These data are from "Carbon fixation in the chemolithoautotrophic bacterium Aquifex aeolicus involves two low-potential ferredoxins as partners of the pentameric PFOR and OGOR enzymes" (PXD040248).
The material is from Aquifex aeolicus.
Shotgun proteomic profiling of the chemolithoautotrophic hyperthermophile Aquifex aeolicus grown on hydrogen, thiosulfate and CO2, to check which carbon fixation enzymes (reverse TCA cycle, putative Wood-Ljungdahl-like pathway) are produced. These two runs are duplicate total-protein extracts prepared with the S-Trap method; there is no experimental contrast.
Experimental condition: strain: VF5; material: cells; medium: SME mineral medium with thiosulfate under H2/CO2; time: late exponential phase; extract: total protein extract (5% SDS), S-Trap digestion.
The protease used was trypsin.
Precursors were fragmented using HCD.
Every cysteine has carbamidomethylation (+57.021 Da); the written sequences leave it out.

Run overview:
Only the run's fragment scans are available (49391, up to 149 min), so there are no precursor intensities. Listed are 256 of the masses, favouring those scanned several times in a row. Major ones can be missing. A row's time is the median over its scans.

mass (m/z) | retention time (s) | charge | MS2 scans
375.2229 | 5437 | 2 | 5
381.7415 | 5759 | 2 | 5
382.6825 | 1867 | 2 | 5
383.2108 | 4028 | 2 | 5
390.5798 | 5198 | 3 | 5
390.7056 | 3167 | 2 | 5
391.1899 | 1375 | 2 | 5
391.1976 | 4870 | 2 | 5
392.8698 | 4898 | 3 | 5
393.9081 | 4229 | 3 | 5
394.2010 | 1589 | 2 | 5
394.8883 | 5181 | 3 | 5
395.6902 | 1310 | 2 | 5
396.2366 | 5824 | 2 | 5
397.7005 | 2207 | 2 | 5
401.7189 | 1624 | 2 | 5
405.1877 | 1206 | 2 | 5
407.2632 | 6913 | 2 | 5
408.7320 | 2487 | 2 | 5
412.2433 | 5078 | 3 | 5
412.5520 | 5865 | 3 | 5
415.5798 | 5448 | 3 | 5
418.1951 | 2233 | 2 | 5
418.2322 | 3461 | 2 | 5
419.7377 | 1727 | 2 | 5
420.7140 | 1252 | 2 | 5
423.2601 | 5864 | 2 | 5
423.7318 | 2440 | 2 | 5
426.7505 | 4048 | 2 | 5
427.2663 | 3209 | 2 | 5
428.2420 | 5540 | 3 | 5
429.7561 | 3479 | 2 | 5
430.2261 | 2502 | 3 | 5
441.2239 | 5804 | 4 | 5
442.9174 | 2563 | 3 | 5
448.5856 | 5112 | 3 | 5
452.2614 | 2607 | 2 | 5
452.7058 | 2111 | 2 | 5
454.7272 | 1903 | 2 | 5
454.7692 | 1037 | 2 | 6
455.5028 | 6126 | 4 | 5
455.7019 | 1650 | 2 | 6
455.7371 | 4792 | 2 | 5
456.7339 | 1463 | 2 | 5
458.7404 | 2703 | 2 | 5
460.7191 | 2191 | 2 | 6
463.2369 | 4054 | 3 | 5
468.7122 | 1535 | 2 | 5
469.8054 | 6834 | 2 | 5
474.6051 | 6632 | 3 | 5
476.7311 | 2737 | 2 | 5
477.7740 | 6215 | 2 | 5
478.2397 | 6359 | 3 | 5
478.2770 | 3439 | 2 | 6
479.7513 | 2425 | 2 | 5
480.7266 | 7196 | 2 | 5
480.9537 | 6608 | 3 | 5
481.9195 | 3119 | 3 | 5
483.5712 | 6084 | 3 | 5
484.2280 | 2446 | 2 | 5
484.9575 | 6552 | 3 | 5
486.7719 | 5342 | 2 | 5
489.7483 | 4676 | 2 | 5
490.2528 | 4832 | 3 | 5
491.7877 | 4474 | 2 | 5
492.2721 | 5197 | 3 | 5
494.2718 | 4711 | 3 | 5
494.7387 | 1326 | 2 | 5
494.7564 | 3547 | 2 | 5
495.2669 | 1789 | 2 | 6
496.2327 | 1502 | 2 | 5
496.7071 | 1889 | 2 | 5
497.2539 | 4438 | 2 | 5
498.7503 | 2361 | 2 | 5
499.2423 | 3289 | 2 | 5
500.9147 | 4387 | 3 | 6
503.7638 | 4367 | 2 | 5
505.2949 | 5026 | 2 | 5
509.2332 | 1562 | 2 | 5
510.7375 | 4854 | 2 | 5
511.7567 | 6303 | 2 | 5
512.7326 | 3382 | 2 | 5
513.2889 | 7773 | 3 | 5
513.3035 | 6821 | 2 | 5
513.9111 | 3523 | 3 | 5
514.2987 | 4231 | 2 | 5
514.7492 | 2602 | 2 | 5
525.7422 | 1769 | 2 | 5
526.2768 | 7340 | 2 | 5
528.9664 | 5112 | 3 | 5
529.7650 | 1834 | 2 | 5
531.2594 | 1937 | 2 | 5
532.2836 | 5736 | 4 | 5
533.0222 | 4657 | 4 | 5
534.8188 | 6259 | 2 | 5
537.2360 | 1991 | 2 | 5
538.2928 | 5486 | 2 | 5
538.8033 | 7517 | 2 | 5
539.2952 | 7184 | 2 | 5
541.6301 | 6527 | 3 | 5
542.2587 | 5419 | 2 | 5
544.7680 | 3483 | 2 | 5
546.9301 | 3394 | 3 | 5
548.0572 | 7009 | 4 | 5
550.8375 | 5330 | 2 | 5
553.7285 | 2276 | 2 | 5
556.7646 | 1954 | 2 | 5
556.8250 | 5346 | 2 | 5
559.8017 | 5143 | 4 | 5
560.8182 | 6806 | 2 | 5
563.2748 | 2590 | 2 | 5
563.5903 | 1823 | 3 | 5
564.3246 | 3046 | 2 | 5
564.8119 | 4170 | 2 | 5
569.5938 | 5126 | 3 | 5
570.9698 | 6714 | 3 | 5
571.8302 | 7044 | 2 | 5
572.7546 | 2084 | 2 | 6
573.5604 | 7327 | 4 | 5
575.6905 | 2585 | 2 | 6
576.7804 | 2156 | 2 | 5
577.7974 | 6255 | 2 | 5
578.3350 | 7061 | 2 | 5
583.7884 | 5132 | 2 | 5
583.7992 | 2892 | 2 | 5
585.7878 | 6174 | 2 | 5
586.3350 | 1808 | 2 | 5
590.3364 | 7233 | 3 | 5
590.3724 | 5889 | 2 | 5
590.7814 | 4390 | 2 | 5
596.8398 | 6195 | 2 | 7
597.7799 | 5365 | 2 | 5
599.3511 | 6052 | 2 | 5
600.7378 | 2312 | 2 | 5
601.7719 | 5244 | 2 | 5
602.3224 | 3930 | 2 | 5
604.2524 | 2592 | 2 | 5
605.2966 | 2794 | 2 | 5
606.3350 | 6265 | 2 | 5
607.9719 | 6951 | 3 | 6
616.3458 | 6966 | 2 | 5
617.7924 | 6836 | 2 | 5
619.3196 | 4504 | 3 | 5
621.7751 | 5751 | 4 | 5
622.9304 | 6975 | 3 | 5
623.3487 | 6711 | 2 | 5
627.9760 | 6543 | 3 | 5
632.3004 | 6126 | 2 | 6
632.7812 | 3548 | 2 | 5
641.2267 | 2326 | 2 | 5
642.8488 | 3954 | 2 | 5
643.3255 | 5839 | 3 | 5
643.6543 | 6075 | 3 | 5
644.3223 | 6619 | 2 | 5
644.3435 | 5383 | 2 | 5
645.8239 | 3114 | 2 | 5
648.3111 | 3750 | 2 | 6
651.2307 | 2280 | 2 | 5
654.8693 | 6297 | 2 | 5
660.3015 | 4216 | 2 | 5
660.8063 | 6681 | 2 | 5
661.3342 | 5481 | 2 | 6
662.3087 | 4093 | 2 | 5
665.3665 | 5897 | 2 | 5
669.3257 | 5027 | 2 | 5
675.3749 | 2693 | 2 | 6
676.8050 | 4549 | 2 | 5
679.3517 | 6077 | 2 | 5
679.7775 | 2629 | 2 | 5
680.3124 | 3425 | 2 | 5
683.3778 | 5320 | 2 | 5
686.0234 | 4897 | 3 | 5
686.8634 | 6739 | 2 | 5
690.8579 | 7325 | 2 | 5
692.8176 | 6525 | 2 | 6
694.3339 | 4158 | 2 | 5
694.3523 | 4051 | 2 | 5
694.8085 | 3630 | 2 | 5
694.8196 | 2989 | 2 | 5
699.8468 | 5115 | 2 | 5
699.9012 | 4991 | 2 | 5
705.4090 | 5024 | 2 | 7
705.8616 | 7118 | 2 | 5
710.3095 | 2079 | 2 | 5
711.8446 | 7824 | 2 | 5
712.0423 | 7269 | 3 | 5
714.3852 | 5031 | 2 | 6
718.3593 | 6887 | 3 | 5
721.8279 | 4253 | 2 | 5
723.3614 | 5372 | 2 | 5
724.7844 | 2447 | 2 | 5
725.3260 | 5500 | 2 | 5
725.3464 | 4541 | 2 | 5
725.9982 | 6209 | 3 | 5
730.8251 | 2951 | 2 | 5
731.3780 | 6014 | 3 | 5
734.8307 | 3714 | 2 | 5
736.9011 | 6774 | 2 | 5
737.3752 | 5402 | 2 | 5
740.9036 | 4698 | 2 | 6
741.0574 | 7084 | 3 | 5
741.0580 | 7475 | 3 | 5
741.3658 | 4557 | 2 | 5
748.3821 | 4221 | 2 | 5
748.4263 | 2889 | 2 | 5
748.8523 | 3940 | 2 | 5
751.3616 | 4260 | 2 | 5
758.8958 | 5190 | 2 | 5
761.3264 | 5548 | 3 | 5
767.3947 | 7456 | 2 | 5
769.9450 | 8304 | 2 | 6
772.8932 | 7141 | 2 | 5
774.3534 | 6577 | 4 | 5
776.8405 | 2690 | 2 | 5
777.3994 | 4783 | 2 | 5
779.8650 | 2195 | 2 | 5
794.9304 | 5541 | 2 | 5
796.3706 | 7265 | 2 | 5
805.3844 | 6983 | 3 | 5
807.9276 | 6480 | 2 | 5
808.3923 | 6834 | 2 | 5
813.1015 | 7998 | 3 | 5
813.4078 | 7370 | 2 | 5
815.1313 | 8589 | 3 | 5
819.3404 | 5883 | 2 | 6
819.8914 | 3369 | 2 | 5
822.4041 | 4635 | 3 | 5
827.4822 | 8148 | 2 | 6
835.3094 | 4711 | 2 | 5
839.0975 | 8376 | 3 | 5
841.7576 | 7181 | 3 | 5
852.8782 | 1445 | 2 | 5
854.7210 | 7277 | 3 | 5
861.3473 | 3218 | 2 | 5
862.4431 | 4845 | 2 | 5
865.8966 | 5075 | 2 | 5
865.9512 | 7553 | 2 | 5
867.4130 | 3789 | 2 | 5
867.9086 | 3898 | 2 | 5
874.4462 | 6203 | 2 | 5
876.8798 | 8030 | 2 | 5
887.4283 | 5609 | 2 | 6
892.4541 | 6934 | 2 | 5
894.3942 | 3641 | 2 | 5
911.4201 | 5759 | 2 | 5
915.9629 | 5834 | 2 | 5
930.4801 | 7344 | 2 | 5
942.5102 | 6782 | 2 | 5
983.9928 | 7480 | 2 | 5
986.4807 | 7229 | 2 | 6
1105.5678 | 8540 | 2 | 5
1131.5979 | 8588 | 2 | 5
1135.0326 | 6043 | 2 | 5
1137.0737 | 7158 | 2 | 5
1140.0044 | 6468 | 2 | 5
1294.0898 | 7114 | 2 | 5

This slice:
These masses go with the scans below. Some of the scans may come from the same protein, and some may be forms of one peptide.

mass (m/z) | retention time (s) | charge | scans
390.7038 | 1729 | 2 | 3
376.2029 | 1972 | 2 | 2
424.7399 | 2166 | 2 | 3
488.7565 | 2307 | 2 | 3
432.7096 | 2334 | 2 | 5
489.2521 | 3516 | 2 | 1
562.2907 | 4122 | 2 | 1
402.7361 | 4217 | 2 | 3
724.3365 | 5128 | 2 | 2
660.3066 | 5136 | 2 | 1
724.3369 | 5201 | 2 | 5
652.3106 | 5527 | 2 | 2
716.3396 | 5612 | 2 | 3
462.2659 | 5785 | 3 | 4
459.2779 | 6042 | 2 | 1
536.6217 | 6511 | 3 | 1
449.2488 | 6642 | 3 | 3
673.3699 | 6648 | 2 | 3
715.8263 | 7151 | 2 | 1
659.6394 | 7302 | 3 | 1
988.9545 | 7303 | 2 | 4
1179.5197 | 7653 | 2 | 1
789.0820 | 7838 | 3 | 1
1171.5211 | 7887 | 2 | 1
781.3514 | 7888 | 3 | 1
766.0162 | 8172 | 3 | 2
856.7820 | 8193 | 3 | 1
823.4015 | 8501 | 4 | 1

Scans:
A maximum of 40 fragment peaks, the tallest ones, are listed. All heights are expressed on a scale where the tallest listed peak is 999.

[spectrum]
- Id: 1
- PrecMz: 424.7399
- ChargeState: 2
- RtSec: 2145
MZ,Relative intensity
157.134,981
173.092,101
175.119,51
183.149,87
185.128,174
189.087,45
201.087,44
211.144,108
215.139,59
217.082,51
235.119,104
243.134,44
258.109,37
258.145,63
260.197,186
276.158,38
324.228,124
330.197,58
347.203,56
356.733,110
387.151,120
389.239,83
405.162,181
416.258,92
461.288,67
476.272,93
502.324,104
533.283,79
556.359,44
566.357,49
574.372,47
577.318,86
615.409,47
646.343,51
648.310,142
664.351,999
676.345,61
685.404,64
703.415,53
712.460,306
Peptide call: AISTSEIK, almost certain
Source protein: Aspartokinase (lysC, O67221)
Fragment ions:
664.351 → y6
157.134 → a2
260.197 → y2
405.162 → internal STSE
185.128 → b2
476.272 → y4
577.318 → y5
389.239 → y3
215.139 → internal EI-CO
217.082 → internal SE
646.343 → y6-H2O
189.087 → internal ST
243.134 → internal EI
Probably mixed in: HPIILEK (2+), giving b2 235.119, y2 276.158, b4 461.288, y4 502.324, b5 574.372, y5 615.409, b6 703.415, y6 712.460

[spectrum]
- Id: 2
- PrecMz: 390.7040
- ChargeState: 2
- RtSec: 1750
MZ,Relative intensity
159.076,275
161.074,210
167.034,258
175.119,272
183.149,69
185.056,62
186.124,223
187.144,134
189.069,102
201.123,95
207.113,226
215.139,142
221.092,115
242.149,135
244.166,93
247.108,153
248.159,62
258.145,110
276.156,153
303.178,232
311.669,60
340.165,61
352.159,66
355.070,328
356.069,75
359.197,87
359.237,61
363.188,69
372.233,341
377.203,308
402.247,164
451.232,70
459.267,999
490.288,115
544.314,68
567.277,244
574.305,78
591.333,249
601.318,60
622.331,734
Peptide call: SAYGVAGR, almost certain
Source protein: Aspartokinase (lysC, O67221)
Fragment ions:
459.267 → y5
622.331 → y6
159.076 → b2
175.119 → y1
303.178 → y3
402.247 → y4
311.669 → y6²⁺

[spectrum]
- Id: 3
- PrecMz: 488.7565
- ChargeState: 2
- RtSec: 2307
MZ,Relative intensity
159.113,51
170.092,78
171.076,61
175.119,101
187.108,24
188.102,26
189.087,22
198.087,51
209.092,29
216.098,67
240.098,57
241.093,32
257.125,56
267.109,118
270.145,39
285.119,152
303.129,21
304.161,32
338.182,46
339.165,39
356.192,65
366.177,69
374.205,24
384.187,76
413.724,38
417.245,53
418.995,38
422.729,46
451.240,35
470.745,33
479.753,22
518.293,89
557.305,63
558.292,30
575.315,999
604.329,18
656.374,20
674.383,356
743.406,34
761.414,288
Peptide call: GGTSVGTLER, almost certain
Source protein: Aspartokinase (lysC, O67221)
Fragment ions:
575.315 → y5
674.383 → y6
761.414 → y7
285.119 → b4-H2O
175.119 → y1
518.293 → y4
384.187 → b5-H2O
216.098 → b3
557.305 → y5-H2O
171.076 → internal TS-H2O
417.245 → y3
159.113 → internal SV-CO
198.087 → b3-H2O
422.729 → y8-H2O²⁺
451.240 → y9-H2O²⁺
743.406 → y7-H2O
304.161 → y2
558.292 → y5-NH3
188.102 → a3
187.108 → internal SV
479.753 → p-H2O²⁺
189.087 → internal TS
303.129 → b4
656.374 → y6-H2O

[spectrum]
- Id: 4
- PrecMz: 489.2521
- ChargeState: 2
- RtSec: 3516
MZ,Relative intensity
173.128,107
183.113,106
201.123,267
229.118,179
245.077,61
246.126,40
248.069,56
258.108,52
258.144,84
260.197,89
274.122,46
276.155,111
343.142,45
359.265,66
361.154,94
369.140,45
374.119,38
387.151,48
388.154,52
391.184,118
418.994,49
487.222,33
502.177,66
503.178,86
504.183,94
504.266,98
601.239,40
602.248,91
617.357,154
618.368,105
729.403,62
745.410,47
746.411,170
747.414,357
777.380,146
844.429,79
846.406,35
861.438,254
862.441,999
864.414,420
Peptide call: ISCLIDEK, almost certain
Source protein: Aspartokinase (lysC, O67221)
Fragment ions:
864.414 → y7
201.123 → b2
617.357 → y5
777.380 → y6
391.184 → y3
276.155 → y2
173.128 → a2
183.113 → b2-H2O
504.266 → y4
361.154 → b3
258.144 → y2-H2O
343.142 → b3-H2O
846.406 → y7-H2O

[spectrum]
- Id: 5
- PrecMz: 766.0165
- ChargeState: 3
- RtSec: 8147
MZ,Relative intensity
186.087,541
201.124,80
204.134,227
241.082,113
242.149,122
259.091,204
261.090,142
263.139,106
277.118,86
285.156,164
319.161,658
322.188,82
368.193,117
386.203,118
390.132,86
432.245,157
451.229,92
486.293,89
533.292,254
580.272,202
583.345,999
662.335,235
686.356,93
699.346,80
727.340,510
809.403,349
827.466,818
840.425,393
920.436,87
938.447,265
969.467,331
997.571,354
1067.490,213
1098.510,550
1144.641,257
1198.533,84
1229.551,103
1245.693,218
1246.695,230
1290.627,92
Peptide call: ALHEEFIEEMEEFETIN(deam)GK, almost certain
Source protein: Aspartokinase (lysC, O67221)
Fragment ions:
319.161 → y3
1098.510 → b9
727.340 → b6
840.425 → b7
809.403 → y7
969.467 → b8
938.447 → y8
533.292 → y5
662.335 → y6
204.134 → y2
1067.490 → y9
259.091 → internal EE
580.272 → b5
432.245 → y4
261.090 → internal EM
241.082 → internal EE-H2O
1229.551 → b10
451.229 → b4
920.436 → y8-H2O
390.132 → internal EEM
277.118 → internal EF
1198.533 → y10
322.188 → b3
699.346 → a6

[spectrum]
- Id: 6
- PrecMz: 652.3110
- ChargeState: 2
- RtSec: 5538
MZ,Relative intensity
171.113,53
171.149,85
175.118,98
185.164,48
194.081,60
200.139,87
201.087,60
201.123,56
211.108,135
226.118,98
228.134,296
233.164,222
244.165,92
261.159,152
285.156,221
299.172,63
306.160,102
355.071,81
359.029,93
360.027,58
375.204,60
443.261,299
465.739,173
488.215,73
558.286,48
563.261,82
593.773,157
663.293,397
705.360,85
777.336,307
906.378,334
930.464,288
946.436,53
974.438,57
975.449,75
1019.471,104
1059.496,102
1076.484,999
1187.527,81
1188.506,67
Peptide call: VQGLENPMEMR, almost certain
Source protein: Large ribosomal subunit protein uL29 (rpmC, P56613)
Fragment ions:
1076.484 → y9
663.293 → y5
906.378 → y7
777.336 → y6
228.134 → b2
285.156 → b3
593.773 → y10-H2O²⁺
211.108 → b2-NH3
1019.471 → y8
306.160 → y2
175.118 → y1
200.139 → a2
1187.527 → y10-NH3
299.172 → internal QGL
171.113 → internal GL

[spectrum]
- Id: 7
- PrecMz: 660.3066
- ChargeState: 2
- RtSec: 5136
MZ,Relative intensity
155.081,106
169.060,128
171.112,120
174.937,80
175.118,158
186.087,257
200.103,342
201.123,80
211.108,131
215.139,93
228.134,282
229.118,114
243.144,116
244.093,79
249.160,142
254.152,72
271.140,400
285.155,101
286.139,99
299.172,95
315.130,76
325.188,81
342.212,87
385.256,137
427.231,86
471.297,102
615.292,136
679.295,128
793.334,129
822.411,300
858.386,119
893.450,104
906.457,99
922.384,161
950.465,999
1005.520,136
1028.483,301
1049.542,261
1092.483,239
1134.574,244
Compared with scan 6, the neutral mass is about 15.99 Da heavier. Shared peaks include that scan's b2, b3 and y1. Moved by the same mass: scan 6's y5 to 679.295, y6 to 793.334, y7 to 922.384, y9 to 1092.483.
Peptide call: VQGLENPM(ox)EMR, about even or VQGLENPMEM(ox)R, about even
Source protein: Large ribosomal subunit protein uL29 (rpmC, P56613)
Fragment ions (first sequence):
950.465 → b9-CH4SO
1028.483 → y9-CH4SO
228.134 → b2
1092.483 → y9
922.384 → y7
175.118 → y1
615.292 → y5-CH4SO
211.108 → b2-NH3
793.334 → y6
679.295 → y5
285.155 → b3

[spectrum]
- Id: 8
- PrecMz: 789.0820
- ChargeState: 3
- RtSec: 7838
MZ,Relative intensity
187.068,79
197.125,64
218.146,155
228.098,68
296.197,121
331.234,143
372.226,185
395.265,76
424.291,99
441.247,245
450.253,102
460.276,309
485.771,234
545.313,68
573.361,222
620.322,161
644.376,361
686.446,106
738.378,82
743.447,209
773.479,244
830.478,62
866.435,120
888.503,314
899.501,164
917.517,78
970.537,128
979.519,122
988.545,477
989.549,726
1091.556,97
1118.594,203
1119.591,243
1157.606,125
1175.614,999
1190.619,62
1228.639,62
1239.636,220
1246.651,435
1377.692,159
Peptide call: GYKPVVVSSAMAGETDSLIELAK, almost certain
Source protein: Aspartokinase (lysC, O67221)
Fragment ions:
1175.614 → y11
989.549 → y9
988.545 → b10
1246.651 → y12
644.376 → b6
888.503 → y8
460.276 → y4
773.479 → y7
1119.591 → b11
485.771 → b10-H2O²⁺
573.361 → y5
743.447 → b7
1118.594 → y10
372.226 → b7²⁺
899.501 → b9-H2O
1377.692 → y13
331.234 → y3
970.537 → b10-H2O
1157.606 → y11-H2O
296.197 → internal PVV
686.446 → y6
450.253 → b9-H2O²⁺
424.291 → internal KPVV
917.517 → b9
395.265 → internal PVVV
545.313 → b5
1190.619 → b12
1228.639 → y12-H2O
830.478 → b8

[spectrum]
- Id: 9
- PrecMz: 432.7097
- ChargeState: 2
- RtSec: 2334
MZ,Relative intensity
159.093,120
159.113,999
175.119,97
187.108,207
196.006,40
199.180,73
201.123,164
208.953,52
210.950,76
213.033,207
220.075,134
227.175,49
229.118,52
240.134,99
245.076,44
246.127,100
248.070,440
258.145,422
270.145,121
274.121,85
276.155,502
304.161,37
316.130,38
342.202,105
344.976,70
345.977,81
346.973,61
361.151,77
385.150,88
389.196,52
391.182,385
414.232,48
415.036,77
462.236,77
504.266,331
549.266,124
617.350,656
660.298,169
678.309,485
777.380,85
Against scan 4, the neutral mass is about 113.08 Da lighter. Shared peaks include that scan's y2, y3, y4, y5 and y6. Moved by the same mass: that scan's b3 to 248.070 (b2 here).
Peptide call: SCLIDEK, almost certain
Source protein: Aspartokinase (lysC, O67221)
Fragment ions:
617.350 → y5
276.155 → y2
248.070 → b2
258.145 → y2-H2O
391.182 → y3
504.266 → y4
201.123 → internal ID-CO
220.075 → a2
342.202 → internal LID
246.127 → internal CL-CO
274.121 → internal CL
777.380 → y6
361.151 → b3
199.180 → internal LI-CO
389.196 → y6²⁺
229.118 → internal ID
227.175 → internal LI
245.076 → internal DE

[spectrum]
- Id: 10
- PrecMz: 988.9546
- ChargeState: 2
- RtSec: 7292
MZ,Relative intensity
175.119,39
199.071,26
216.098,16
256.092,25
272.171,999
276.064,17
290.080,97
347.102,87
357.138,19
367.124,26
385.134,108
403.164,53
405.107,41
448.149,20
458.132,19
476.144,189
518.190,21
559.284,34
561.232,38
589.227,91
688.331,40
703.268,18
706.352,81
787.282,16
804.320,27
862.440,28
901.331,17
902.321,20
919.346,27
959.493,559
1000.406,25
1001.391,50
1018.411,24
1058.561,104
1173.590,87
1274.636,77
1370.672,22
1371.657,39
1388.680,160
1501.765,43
Peptide call: ADCEINTDVPGVFTADPR, almost certain
Source protein: Aspartokinase (lysC, O67221)
Fragment ions:
272.171 → y2
959.493 → y9
476.144 → b4
1388.680 → y13
1058.561 → y10
290.080 → internal CE
589.227 → b5
1173.590 → y11
347.102 → b3
706.352 → y6
1274.636 → y12
403.164 → internal CEI
1001.391 → b9-NH3
1501.765 → y14
405.107 → internal DCE
175.119 → y1
1371.657 → y13-NH3
561.232 → a5
559.284 → y5
862.440 → y8
804.320 → b7
919.346 → b8
1000.406 → b9-H2O
1018.411 → b9
1370.672 → y13-H2O
518.190 → internal DCEI
448.149 → a4
902.321 → b8-NH3
458.132 → b4-H2O
703.268 → b6
901.331 → b8-H2O
276.064 → internal DC
216.098 → internal NT

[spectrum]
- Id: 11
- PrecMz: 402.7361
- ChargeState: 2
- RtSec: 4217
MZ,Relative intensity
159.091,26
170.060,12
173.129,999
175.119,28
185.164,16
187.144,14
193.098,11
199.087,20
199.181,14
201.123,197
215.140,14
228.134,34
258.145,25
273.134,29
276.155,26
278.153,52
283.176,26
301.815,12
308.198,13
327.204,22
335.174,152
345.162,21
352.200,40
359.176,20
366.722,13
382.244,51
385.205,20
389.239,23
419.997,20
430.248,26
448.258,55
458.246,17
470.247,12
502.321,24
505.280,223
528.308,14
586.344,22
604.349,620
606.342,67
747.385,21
Peptide call: SIVGIGMK, almost certain
Source protein: Aspartokinase (lysC, O67221)
Fragment ions:
173.129 → a2
604.349 → y6
505.280 → y5
201.123 → b2
335.174 → y3
448.258 → y4
278.153 → y2
228.134 → internal GIG
430.248 → y4-H2O
327.204 → internal VGIG
359.176 → internal GIGM

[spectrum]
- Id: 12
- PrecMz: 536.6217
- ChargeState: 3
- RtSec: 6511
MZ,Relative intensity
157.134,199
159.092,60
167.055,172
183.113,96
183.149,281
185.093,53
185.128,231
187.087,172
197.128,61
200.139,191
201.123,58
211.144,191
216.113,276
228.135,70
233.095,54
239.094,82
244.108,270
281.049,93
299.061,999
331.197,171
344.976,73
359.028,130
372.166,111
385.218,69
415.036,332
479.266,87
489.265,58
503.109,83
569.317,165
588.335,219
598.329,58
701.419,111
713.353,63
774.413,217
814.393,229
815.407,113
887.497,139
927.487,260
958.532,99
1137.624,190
Peptide call: GWQVPIITDNVHTK, almost certain
Source protein: Aspartokinase (lysC, O67221)
Fragment ions:
216.113 → a2
244.108 → b2
927.487 → y8
1137.624 → y10
569.317 → y10²⁺
372.166 → b3
385.218 → y3
713.353 → y6
159.092 → Imm-W
598.329 → y5

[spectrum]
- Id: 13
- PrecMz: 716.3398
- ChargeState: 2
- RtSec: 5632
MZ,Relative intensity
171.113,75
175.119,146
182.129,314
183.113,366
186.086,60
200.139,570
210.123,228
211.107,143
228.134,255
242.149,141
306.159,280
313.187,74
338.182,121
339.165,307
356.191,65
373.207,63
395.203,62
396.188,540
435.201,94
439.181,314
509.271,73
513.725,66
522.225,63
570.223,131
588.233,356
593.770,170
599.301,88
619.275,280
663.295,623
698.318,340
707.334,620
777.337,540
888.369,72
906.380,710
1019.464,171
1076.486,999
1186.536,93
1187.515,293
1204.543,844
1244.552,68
Compared with scan 6, the neutral mass is about 128.06 Da heavier. Recurring here: that scan's y1, y2, y5, y6, y7, y8 and y9. Shifted by that mass: scan 6's b2 to 356.191 (b3 here).
Peptide call: QVQGLENPMEMR, almost certain
Source protein: Large ribosomal subunit protein uL29 (rpmC, P56613)
Fragment ions:
1076.486 → y9
1204.543 → y10
906.380 → y7
663.295 → y5
707.334 → p-H2O²⁺
200.139 → a2
777.337 → y6
396.188 → b4-NH3
339.165 → b3-NH3
1187.515 → y10-NH3
306.159 → y2
228.134 → b2
210.123 → b2-H2O
1019.464 → y8
593.770 → y10-H2O²⁺
175.119 → y1
211.107 → b2-NH3
338.182 → b3-H2O
435.201 → y3
1186.536 → y10-H2O
171.113 → internal GL
509.271 → b5-NH3
888.369 → y7-H2O
356.191 → b3
395.203 → b4-H2O
186.086 → internal QG
Probably mixed in: AAVAVGCDGVFMETHPEPEK (3+), giving b3 242.149, b4 313.187, y3 373.207, y5 599.301, y10 1244.552

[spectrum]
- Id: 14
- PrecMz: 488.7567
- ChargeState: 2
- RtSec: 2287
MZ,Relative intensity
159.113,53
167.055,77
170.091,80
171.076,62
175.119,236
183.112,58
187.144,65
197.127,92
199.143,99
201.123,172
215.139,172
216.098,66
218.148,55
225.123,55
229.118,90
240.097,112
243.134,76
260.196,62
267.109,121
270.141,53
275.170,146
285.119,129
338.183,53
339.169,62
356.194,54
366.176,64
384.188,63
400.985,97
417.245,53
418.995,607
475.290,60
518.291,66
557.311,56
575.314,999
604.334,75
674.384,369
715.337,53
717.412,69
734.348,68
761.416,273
Same precursor as scan 3 and at about the same time. Shared peaks include scan 3's b3, y1, y3, y4, y5, y6 and y7.
Peptide call: GGTSVGTLER, almost certain
Source protein: Aspartokinase (lysC, O67221)
Fragment ions:
575.314 → y5
674.384 → y6
761.416 → y7
175.119 → y1
215.139 → internal TL
285.119 → b4-H2O
197.127 → internal TL-H2O
243.134 → internal LE
216.098 → b3
518.291 → y4
187.144 → internal TL-CO
384.188 → b5-H2O
225.123 → internal LE-H2O
417.245 → y3

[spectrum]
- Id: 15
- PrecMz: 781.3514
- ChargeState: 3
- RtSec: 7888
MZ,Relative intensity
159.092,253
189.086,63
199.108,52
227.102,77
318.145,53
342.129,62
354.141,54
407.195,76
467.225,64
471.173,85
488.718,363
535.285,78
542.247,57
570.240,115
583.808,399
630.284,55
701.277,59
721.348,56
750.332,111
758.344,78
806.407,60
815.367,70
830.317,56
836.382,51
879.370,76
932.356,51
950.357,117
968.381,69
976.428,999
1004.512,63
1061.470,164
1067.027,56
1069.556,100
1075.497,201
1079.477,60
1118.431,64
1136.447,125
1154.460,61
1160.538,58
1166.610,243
Peptide call: STFSEEEGTWIVPEDEVMEK, highly likely
Source protein: Aspartokinase (lysC, O67221)
Fragment ions:
976.428 → y8
488.718 → y8²⁺
159.092 → Imm-W
1075.497 → y9
1136.447 → b10-H2O
570.240 → internal PEDEV
750.332 → y6
471.173 → internal PEDE
227.102 → internal PE
879.370 → y7
407.195 → y3
968.381 → b9
189.086 → b2
342.129 → internal PED
1154.460 → b10
701.277 → internal PEDEVM
318.145 → b3-H2O
199.108 → internal PE-CO

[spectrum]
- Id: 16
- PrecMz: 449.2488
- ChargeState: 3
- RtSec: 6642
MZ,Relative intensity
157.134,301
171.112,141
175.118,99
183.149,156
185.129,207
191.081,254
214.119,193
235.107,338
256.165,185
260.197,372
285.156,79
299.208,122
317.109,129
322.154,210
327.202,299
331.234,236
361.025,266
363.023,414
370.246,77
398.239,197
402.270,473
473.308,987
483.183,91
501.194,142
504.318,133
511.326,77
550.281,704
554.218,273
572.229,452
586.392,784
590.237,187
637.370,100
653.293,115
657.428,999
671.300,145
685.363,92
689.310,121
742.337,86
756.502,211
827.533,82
Peptide call: GGSDTTAVALAAALK, almost certain
Source protein: Aspartokinase (lysC, O67221)
Fragment ions:
657.428 → y7
473.308 → y5
586.392 → y6
402.270 → y4
572.229 → b7-H2O
260.197 → y2
157.134 → internal AL-CO
327.202 → internal ALAA
331.234 → y3
756.502 → y8
185.129 → internal AL
214.119 → internal AAA
590.237 → b7
256.165 → internal ALA
671.300 → b8-H2O
501.194 → b6-H2O
171.112 → internal AV
317.109 → b4
689.310 → b8
742.337 → b9-H2O
827.533 → y9

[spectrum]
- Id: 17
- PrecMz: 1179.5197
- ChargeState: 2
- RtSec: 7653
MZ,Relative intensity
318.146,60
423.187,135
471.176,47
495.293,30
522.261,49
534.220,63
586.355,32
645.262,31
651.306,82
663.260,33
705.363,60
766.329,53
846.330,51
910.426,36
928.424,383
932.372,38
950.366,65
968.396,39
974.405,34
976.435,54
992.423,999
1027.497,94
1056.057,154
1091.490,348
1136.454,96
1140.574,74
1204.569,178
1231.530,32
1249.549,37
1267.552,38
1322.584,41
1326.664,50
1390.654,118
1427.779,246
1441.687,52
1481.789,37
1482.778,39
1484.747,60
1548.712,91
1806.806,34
Against scan 15, this peptide measures about 15.99 Da heavier. The peaks in common include that scan's b9. Moved by the same mass: scan 15's y6 to 766.329, y8 to 992.423, y9 to 1091.490.
Peptide call: STFSEEEGTWIVPEDEVM(ox)EK, almost certain
Source protein: Aspartokinase (lysC, O67221)
Fragment ions:
992.423 → y8
928.424 → y8-CH4SO
1091.490 → y9
1204.569 → y10
423.187 → b4
1390.654 → y11
1136.454 → b10-H2O
1027.497 → y9-CH4SO
1548.712 → y13
651.306 → y5
1140.574 → y10-CH4SO
950.366 → b9-H2O
534.220 → b5-H2O
318.146 → b3-H2O
766.329 → y6
1326.664 → y11-CH4SO
522.261 → y4
968.396 → b9
1267.552 → b11
1249.549 → b11-H2O
1806.806 → y15
974.405 → y8-H2O
663.260 → b6-H2O

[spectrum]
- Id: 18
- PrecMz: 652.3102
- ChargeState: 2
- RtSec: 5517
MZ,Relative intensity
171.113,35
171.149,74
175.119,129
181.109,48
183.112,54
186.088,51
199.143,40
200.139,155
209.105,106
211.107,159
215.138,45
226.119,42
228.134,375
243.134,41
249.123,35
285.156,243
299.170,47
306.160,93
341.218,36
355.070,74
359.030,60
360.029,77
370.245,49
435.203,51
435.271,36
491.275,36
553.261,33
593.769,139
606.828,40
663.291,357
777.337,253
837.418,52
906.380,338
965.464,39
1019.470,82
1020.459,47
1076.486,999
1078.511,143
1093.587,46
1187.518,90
Same precursor as scan 6 and at about the same time. Recurring here: that scan's b3, y1, y2, y5, y6, y7, y8 and y9.
Peptide call: VQGLENPMEMR, almost certain
Source protein: Large ribosomal subunit protein uL29 (rpmC, P56613)
Fragment ions:
1076.486 → y9
228.134 → b2
663.291 → y5
906.380 → y7
777.337 → y6
285.156 → b3
211.107 → b2-NH3
200.139 → a2
593.769 → y10-H2O²⁺
175.119 → y1
306.160 → y2
1187.518 → y10-NH3
1019.470 → y8
186.088 → internal QG
435.203 → y3
299.170 → internal QGL
215.138 → internal LE-CO
243.134 → internal LE
171.113 → internal GL

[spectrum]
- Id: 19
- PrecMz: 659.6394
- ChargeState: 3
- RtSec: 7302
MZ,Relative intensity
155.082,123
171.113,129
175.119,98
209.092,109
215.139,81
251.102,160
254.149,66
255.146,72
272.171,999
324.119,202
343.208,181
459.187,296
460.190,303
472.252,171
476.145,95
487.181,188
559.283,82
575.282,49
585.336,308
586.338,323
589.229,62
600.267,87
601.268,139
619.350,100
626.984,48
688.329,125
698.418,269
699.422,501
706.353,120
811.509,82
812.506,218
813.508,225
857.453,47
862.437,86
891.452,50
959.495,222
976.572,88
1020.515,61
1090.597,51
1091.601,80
Same neutral mass as scan 10, at another charge and at about the same time. The peaks in common include scan 10's b4, b5, y1, y2, y5, y6, y8 and y9.
Peptide call: ADCEINTDVPGVFTADPR, highly likely
Source protein: Aspartokinase (lysC, O67221)
Fragment ions:
272.171 → y2
959.495 → y9
706.353 → y6
175.119 → y1
476.145 → b4
862.437 → y8
559.283 → y5
255.146 → y2-NH3
254.149 → internal VPG
589.229 → b5

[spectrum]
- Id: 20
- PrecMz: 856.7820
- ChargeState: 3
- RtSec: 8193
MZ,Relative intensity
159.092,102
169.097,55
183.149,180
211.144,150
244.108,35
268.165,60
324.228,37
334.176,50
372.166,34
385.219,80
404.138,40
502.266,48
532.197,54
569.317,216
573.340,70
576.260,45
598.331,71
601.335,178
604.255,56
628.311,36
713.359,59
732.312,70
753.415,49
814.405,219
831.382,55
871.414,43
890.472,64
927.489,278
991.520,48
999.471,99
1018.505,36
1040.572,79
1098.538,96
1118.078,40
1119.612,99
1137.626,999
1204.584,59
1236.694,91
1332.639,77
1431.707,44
Against scan 12, this peptide measures about 960.48 Da heavier. Shared peaks include scan 12's y3, y5, y6, y8, y10 and y10²⁺. Moved by the same mass: scan 12's b2 to 1204.584 (b11 here), b3 to 1332.639 (b12 here).
Peptide call: LGYPAVSLCGWQVPIITDNVHTK, almost certain
Source protein: Aspartokinase (lysC, O67221)
Fragment ions:
1137.626 → y10
927.489 → y8
814.405 → y7
569.317 → y10²⁺
183.149 → internal PI-CO
601.335 → b6
211.144 → internal PI
159.092 → Imm-W
1119.612 → y10-H2O
1236.694 → y11
385.219 → y3
1040.572 → y9
1332.639 → b12
598.331 → y5
573.340 → a6
268.165 → internal PAV
1204.584 → b11
713.359 → y6
169.097 → internal PA
532.197 → internal CGWQ
334.176 → b3
502.266 → b5
1431.707 → b13
404.138 → internal CGW
1118.078 → y20²⁺
324.228 → internal PII
628.311 → internal PAVSLC
1018.505 → b10
244.108 → internal GW
372.166 → internal GWQ

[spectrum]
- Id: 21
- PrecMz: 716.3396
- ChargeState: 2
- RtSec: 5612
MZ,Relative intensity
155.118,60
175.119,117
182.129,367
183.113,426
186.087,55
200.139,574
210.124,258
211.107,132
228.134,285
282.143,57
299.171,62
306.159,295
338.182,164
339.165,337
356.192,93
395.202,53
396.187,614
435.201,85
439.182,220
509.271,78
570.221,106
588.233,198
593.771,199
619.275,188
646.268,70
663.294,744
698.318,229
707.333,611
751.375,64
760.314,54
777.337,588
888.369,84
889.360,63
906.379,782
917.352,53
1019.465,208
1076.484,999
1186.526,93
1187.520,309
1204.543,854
Same precursor as scan 13 and at about the same time. Recurring here: that scan's y2, y3, y5, y6, y7, y8, y9 and y10.
Peptide call: QVQGLENPMEMR, almost certain
Source protein: Large ribosomal subunit protein uL29 (rpmC, P56613)
Fragment ions:
1076.484 → y9
1204.543 → y10
906.379 → y7
663.294 → y5
396.187 → b4-NH3
707.333 → p-H2O²⁺
777.337 → y6
200.139 → a2
339.165 → b3-NH3
1187.520 → y10-NH3
306.159 → y2
228.134 → b2
210.124 → b2-H2O
1019.465 → y8
593.771 → y10-H2O²⁺
338.182 → b3-H2O
211.107 → b2-NH3
175.119 → y1
1186.526 → y10-H2O
356.192 → b3
435.201 → y3
888.369 → y7-H2O
509.271 → b5-NH3
646.268 → y5-NH3
751.375 → b7-H2O
889.360 → y7-NH3
299.171 → internal QGL
186.087 → internal QG
760.314 → y6-NH3
395.202 → b4-H2O

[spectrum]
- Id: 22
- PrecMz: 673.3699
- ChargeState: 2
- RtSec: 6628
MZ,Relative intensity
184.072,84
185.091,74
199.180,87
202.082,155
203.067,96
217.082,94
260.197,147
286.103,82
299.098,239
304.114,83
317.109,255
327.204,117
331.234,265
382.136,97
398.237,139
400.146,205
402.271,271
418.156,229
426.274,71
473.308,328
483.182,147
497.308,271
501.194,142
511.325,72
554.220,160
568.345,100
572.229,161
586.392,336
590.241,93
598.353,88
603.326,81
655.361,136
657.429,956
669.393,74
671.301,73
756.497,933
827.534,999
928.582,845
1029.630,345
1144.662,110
The same neutral mass as scan 16, in a different charge state and at about the same time. Recurring here: that scan's y2, y3, y4, y5, y6, y7, y8 and y9.
Peptide call: GGSDTTAVALAAALK, almost certain
Source protein: Aspartokinase (lysC, O67221)
Fragment ions:
827.534 → y9
657.429 → y7
756.497 → y8
928.582 → y10
1029.630 → y11
586.392 → y6
473.308 → y5
402.271 → y4
331.234 → y3
317.109 → b4
299.098 → b4-H2O
418.156 → b5
400.146 → b5-H2O
572.229 → b7-H2O
202.082 → b3
260.197 → y2
501.194 → b6-H2O
327.204 → internal ALAA
1144.662 → y12
203.067 → internal SD
217.082 → internal DT
590.241 → b7
184.072 → b3-H2O
304.114 → internal SDT
286.103 → internal SDT-H2O
671.301 → b8-H2O

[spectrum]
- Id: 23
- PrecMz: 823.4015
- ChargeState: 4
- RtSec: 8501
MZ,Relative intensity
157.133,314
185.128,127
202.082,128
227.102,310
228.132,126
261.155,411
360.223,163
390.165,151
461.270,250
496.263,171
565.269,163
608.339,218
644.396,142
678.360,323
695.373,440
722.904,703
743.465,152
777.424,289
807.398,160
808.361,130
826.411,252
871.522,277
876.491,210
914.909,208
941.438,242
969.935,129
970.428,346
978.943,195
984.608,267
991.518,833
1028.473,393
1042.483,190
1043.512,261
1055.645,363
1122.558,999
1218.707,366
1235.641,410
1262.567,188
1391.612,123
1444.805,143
Peptide call: ALGDAHIVVDMIVQNVSHEGYTDMSFTVNK, almost certain
Source protein: Aspartokinase (lysC, O67221)
Fragment ions:
1122.558 → b11
991.518 → b10
695.373 → y6
261.155 → y2
1235.641 → b12
1028.473 → y18²⁺
970.428 → y17-NH3²⁺
678.360 → b7
157.133 → a2
777.424 → b8
1043.512 → b20²⁺
826.411 → y7
461.270 → y4
941.438 → y8
608.339 → y5
876.491 → b9
914.909 → y16²⁺
978.943 → y17²⁺
1042.483 → y9
1262.567 → y11
496.263 → b10²⁺
360.223 → y3
565.269 → b6
808.361 → y14²⁺
969.935 → y17-H2O²⁺
185.128 → b2
228.132 → internal VQ
1391.612 → y12
Probably mixed in: SNPEYALQVLEAALK (2+), giving b2 202.082, y6 644.396, y7 743.465, y8 871.522, y9 984.608, y10 1055.645, y11 1218.707, y13 1444.805

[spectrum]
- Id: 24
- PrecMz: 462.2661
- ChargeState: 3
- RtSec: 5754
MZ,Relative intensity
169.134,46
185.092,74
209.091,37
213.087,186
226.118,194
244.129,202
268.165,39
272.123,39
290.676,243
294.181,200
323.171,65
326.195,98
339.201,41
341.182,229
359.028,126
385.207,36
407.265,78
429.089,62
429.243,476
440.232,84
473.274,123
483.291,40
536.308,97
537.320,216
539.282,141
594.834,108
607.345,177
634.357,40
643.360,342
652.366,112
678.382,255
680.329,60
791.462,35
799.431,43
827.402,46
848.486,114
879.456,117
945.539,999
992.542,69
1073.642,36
Peptide call: VPDKPGIAAEIFK, almost certain
Source protein: Aspartokinase (lysC, O67221)
Fragment ions:
945.539 → y9
429.243 → y12³⁺
643.360 → y12²⁺
678.382 → y6
341.182 → internal PDK
537.320 → y10²⁺
244.129 → internal DK
294.181 → y2
213.087 → internal PD
607.345 → y5
539.282 → internal PGIAAE
473.274 → y9²⁺
848.486 → y8
594.834 → y11²⁺
536.308 → y4
407.265 → y3
185.092 → internal PD-CO
169.134 → a2
339.201 → internal PGIA
634.357 → y12-H2O²⁺
268.165 → internal PGI
272.123 → internal AAE
385.207 → internal IAAE
1073.642 → y10
791.462 → y7

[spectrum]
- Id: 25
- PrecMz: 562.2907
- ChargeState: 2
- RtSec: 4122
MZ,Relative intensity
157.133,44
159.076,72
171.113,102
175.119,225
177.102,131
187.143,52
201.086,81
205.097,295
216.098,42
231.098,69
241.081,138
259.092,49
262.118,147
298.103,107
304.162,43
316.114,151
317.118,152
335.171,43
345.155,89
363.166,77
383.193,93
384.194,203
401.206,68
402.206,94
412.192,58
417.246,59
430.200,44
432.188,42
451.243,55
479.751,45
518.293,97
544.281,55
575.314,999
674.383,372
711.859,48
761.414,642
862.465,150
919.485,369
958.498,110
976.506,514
Against scan 14, this peptide measures about 147.07 Da heavier. The peaks in common include scan 14's y1, y3, y4, y5, y6 and y7. Shifted by that mass: scan 14's b3 to 363.166 (b4 here).
Peptide call: FGGTSVGTLER, almost certain
Source protein: Aspartokinase (lysC, O67221)
Fragment ions:
575.314 → y5
761.414 → y7
976.506 → y10
674.383 → y6
919.485 → y9
205.097 → b2
175.119 → y1
862.465 → y8
262.118 → b3
177.102 → a2
958.498 → y10-H2O
518.293 → y4
345.155 → b4-H2O
363.166 → b4
159.076 → internal GT
401.206 → internal GTLE
417.246 → y3
451.243 → y9-H2O²⁺
479.751 → y10-H2O²⁺
335.171 → a4
304.162 → y2
432.188 → b5-H2O
216.098 → internal GGT

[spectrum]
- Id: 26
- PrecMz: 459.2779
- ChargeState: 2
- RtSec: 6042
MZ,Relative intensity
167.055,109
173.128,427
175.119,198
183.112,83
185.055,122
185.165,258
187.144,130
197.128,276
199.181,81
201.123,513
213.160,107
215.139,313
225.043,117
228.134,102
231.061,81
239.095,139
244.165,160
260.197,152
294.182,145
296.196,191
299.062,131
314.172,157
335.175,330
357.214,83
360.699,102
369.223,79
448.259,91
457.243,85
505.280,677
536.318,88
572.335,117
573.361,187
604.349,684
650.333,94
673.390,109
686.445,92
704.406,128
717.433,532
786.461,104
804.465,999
Compared with scan 11, this peptide measures about 113.08 Da heavier. Recurring here: that scan's y3, y4, y5 and y6.
Peptide call: ISIVGIGMK, almost certain
Source protein: Aspartokinase (lysC, O67221)
Fragment ions:
804.465 → y8
604.349 → y6
505.280 → y5
717.433 → y7
201.123 → b2
173.128 → a2
335.175 → y3
185.165 → internal IV-CO
296.196 → b3-H2O
213.160 → internal IV
786.461 → y8-H2O
228.134 → internal GIG
448.259 → y4
183.112 → b2-H2O
357.214 → internal SIVG

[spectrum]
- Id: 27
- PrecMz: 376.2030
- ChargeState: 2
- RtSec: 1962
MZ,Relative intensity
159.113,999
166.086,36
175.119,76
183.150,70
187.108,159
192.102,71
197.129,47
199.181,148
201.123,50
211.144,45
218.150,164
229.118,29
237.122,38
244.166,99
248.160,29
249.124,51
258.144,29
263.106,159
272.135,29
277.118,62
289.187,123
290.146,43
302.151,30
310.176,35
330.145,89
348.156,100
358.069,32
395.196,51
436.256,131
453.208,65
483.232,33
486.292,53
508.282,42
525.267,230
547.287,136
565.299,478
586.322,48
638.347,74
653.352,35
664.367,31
Peptide call: SVEFAAK, almost certain
Source protein: Aspartokinase (lysC, O67221)
Fragment ions:
159.113 → a2
565.299 → y5
218.150 → y2
187.108 → b2
547.287 → y5-H2O
436.256 → y4
289.187 → y3
348.156 → internal EFA
330.145 → internal EFA-H2O
277.118 → internal EF
249.124 → internal EF-CO
201.123 → y2-NH3
664.367 → y6
229.118 → internal VE

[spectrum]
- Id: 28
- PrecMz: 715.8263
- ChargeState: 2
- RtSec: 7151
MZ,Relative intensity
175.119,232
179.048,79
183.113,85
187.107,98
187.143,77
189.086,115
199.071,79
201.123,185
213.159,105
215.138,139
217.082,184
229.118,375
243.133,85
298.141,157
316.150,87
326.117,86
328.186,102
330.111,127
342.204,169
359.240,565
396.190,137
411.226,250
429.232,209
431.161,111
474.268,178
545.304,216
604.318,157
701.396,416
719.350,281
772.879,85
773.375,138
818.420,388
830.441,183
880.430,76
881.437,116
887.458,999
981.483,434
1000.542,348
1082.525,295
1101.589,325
Peptide call: (pyro)-QVQGLENPM(ox)EMR, less likely or (pyro)-QVQGLENPMEM(ox)R, less likely
Source protein: Large ribosomal subunit protein uL29 (rpmC, P56613), if the peptide is right
Fragment ions (first sequence):
175.119 → y1
396.190 → b4
183.113 → a2

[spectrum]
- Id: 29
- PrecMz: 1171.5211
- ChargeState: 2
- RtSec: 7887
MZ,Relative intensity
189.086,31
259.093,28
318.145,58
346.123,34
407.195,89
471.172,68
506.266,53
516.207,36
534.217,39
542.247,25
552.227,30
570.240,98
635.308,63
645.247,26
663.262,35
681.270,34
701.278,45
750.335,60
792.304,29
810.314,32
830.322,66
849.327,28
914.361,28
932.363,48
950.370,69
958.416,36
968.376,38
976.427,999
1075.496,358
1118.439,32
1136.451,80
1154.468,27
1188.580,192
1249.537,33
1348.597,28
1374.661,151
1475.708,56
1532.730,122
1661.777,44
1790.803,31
Same neutral mass as scan 15, at another charge and at about the same time. Shared peaks include that scan's b2, b9, b10, y3, y6, y8 and y9.
Peptide call: STFSEEEGTWIVPEDEVMEK, almost certain
Source protein: Aspartokinase (lysC, O67221)
Fragment ions:
976.427 → y8
1075.496 → y9
1188.580 → y10
1374.661 → y11
1532.730 → y13
570.240 → internal PEDEV
407.195 → y3
1136.451 → b10-H2O
950.370 → b9-H2O
471.172 → internal PEDE
635.308 → y5
750.335 → y6
318.145 → b3-H2O
1475.708 → y12
506.266 → y4
701.278 → internal PEDEVM
1661.777 → y14
534.217 → b5-H2O
968.376 → b9
958.416 → y8-H2O
663.262 → b6-H2O
346.123 → internal SEE
681.270 → b6
1249.537 → b11-H2O
810.314 → b7
1790.803 → y15
189.086 → b2
552.227 → b5
792.304 → b7-H2O
1348.597 → b12-H2O
849.327 → b8-H2O
259.093 → internal EE
1154.468 → b10

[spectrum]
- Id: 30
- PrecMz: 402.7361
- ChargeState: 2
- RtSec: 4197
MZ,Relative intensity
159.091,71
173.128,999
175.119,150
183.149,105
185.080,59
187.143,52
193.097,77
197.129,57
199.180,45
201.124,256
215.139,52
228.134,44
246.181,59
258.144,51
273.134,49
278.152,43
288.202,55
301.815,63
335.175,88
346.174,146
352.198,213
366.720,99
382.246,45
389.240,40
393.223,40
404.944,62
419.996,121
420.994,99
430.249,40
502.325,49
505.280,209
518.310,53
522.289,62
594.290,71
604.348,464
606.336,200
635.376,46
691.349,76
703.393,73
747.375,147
The same precursor as scan 11 and at about the same time. Shared peaks include that scan's b2, y2, y3, y5 and y6.
Peptide call: SIVGIGMK, highly likely
Source protein: Aspartokinase (lysC, O67221)
Fragment ions:
173.128 → a2
604.348 → y6
201.124 → b2
505.280 → y5
335.175 → y3
228.134 → internal GIG
278.152 → y2
430.249 → y4-H2O

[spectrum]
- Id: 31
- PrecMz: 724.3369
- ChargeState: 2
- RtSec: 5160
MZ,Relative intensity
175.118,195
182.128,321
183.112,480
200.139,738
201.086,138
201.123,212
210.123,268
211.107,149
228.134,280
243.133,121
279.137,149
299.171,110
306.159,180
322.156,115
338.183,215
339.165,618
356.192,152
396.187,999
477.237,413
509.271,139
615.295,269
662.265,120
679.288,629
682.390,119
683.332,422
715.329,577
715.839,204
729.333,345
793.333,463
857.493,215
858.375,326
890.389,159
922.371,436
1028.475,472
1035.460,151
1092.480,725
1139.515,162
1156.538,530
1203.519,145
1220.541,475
Relative to scan 13, the neutral mass is about 15.99 Da heavier. Shared peaks include that scan's b2, b3 and y1. Shifted by that mass: that scan's y2 to 322.156, y5 to 679.288, y6 to 793.333, y7 to 922.371, y8 to 1035.460.
Peptide call: QVQGLENPMEM(ox)R, about even or QVQGLENPM(ox)EMR, about even
Source protein: Large ribosomal subunit protein uL29 (rpmC, P56613)
Fragment ions (first sequence):
396.187 → b4-NH3
200.139 → a2
1092.480 → y9
679.288 → y5
339.165 → b3-NH3
715.329 → p-H2O²⁺
1156.538 → y10-CH4SO
1220.541 → y10
1028.475 → y9-CH4SO
793.333 → y6
922.371 → y7
729.333 → y6-CH4SO
858.375 → y7-CH4SO
228.134 → b2
615.295 → y5-CH4SO
210.123 → b2-H2O
338.183 → b3-H2O
175.118 → y1
356.192 → b3
1035.460 → y8
211.107 → b2-NH3
1203.519 → y10-NH3
509.271 → b5-NH3
243.133 → internal LE
662.265 → y5-NH3
322.156 → y2
299.171 → internal QGL

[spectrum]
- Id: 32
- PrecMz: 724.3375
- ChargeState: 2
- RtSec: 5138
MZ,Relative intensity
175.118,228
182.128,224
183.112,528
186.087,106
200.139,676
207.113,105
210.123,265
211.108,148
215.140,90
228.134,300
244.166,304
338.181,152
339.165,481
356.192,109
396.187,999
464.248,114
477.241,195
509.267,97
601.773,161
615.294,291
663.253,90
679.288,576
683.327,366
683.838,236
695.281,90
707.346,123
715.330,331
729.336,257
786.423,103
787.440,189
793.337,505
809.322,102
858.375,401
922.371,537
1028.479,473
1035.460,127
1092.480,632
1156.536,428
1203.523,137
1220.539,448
Against scan 13, the neutral mass is about 16.00 Da heavier. Shared peaks include that scan's b2, b3 and y1. Shifted by that mass: scan 13's y5 to 679.288, y6 to 793.337, y7 to 922.371, y8 to 1035.460, y9 to 1092.480.
Peptide call: QVQGLENPMEM(ox)R, about even or QVQGLENPM(ox)EMR, about even
Source protein: Large ribosomal subunit protein uL29 (rpmC, P56613)
Fragment ions (first sequence):
396.187 → b4-NH3
200.139 → a2
1092.480 → y9
679.288 → y5
922.371 → y7
793.337 → y6
339.165 → b3-NH3
1028.479 → y9-CH4SO
1220.539 → y10
1156.536 → y10-CH4SO
858.375 → y7-CH4SO
715.330 → p-H2O²⁺
228.134 → b2
615.294 → y5-CH4SO
210.123 → b2-H2O
729.336 → y6-CH4SO
175.118 → y1
601.773 → y10-H2O²⁺
338.181 → b3-H2O
211.108 → b2-NH3
1035.460 → y8
356.192 → b3
186.087 → internal QG
509.267 → b5-NH3

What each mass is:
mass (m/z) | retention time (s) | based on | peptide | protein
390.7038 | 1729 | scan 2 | SAYGVAGR | lysC
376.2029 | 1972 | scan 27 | SVEFAAK | lysC
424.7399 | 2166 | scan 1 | AISTSEIK | lysC
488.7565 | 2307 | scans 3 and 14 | GGTSVGTLER | lysC
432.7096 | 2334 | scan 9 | SCLIDEK | lysC
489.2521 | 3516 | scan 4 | ISCLIDEK | lysC
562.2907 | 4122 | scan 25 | FGGTSVGTLER | lysC
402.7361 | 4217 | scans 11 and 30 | SIVGIGMK | lysC
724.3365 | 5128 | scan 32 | QVQGLENPMEM(ox)R (site uncertain) | rpmC
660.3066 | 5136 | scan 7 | VQGLENPM(ox)EMR (site uncertain) | rpmC
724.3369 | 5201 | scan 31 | QVQGLENPMEM(ox)R (site uncertain) | rpmC
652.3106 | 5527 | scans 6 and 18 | VQGLENPMEMR | rpmC
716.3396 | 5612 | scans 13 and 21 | QVQGLENPMEMR | rpmC
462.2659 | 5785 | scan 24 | VPDKPGIAAEIFK | lysC
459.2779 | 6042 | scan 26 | ISIVGIGMK | lysC
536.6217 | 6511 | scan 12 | GWQVPIITDNVHTK | lysC
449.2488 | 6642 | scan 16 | GGSDTTAVALAAALK | lysC
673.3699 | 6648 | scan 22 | GGSDTTAVALAAALK | lysC
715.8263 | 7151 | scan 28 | (pyro)-QVQGLENPM(ox)EMR (only a guess) | rpmC, if the peptide is right
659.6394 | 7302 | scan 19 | ADCEINTDVPGVFTADPR | lysC
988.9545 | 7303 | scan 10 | ADCEINTDVPGVFTADPR | lysC
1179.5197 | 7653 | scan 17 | STFSEEEGTWIVPEDEVM(ox)EK | lysC
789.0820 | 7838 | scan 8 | GYKPVVVSSAMAGETDSLIELAK | lysC
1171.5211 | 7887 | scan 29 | STFSEEEGTWIVPEDEVMEK | lysC
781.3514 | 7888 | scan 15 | STFSEEEGTWIVPEDEVMEK | lysC
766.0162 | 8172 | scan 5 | ALHEEFIEEMEEFETIN(deam)GK | lysC
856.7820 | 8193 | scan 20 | LGYPAVSLCGWQVPIITDNVHTK | lysC
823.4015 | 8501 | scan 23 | ALGDAHIVVDMIVQNVSHEGYTDMSFTVNK | lysC

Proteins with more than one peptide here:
- Scans 1, 2, 3, 4, 5, 8, 9, 10, 11, 12, 14, 15, 16, 17, 19, 20, 22, 23, 24, 25, 26, 27, 29 and 30: 18 peptides of Aspartokinase (lysC, O67221). These scans cover residues 8-18, 33-55, 88-110, 151-183, 214-220, 229-248, 268-310, 341-357, 371-386 and 394-412 of its 415 residues.
- Scans 6, 7, 13, 18, 21, 31 and 32: 2 peptides of Large ribosomal subunit protein uL29 (rpmC, P56613). These scans cover residues 40-51 of its 73 residues. Scan 28 may belong here too.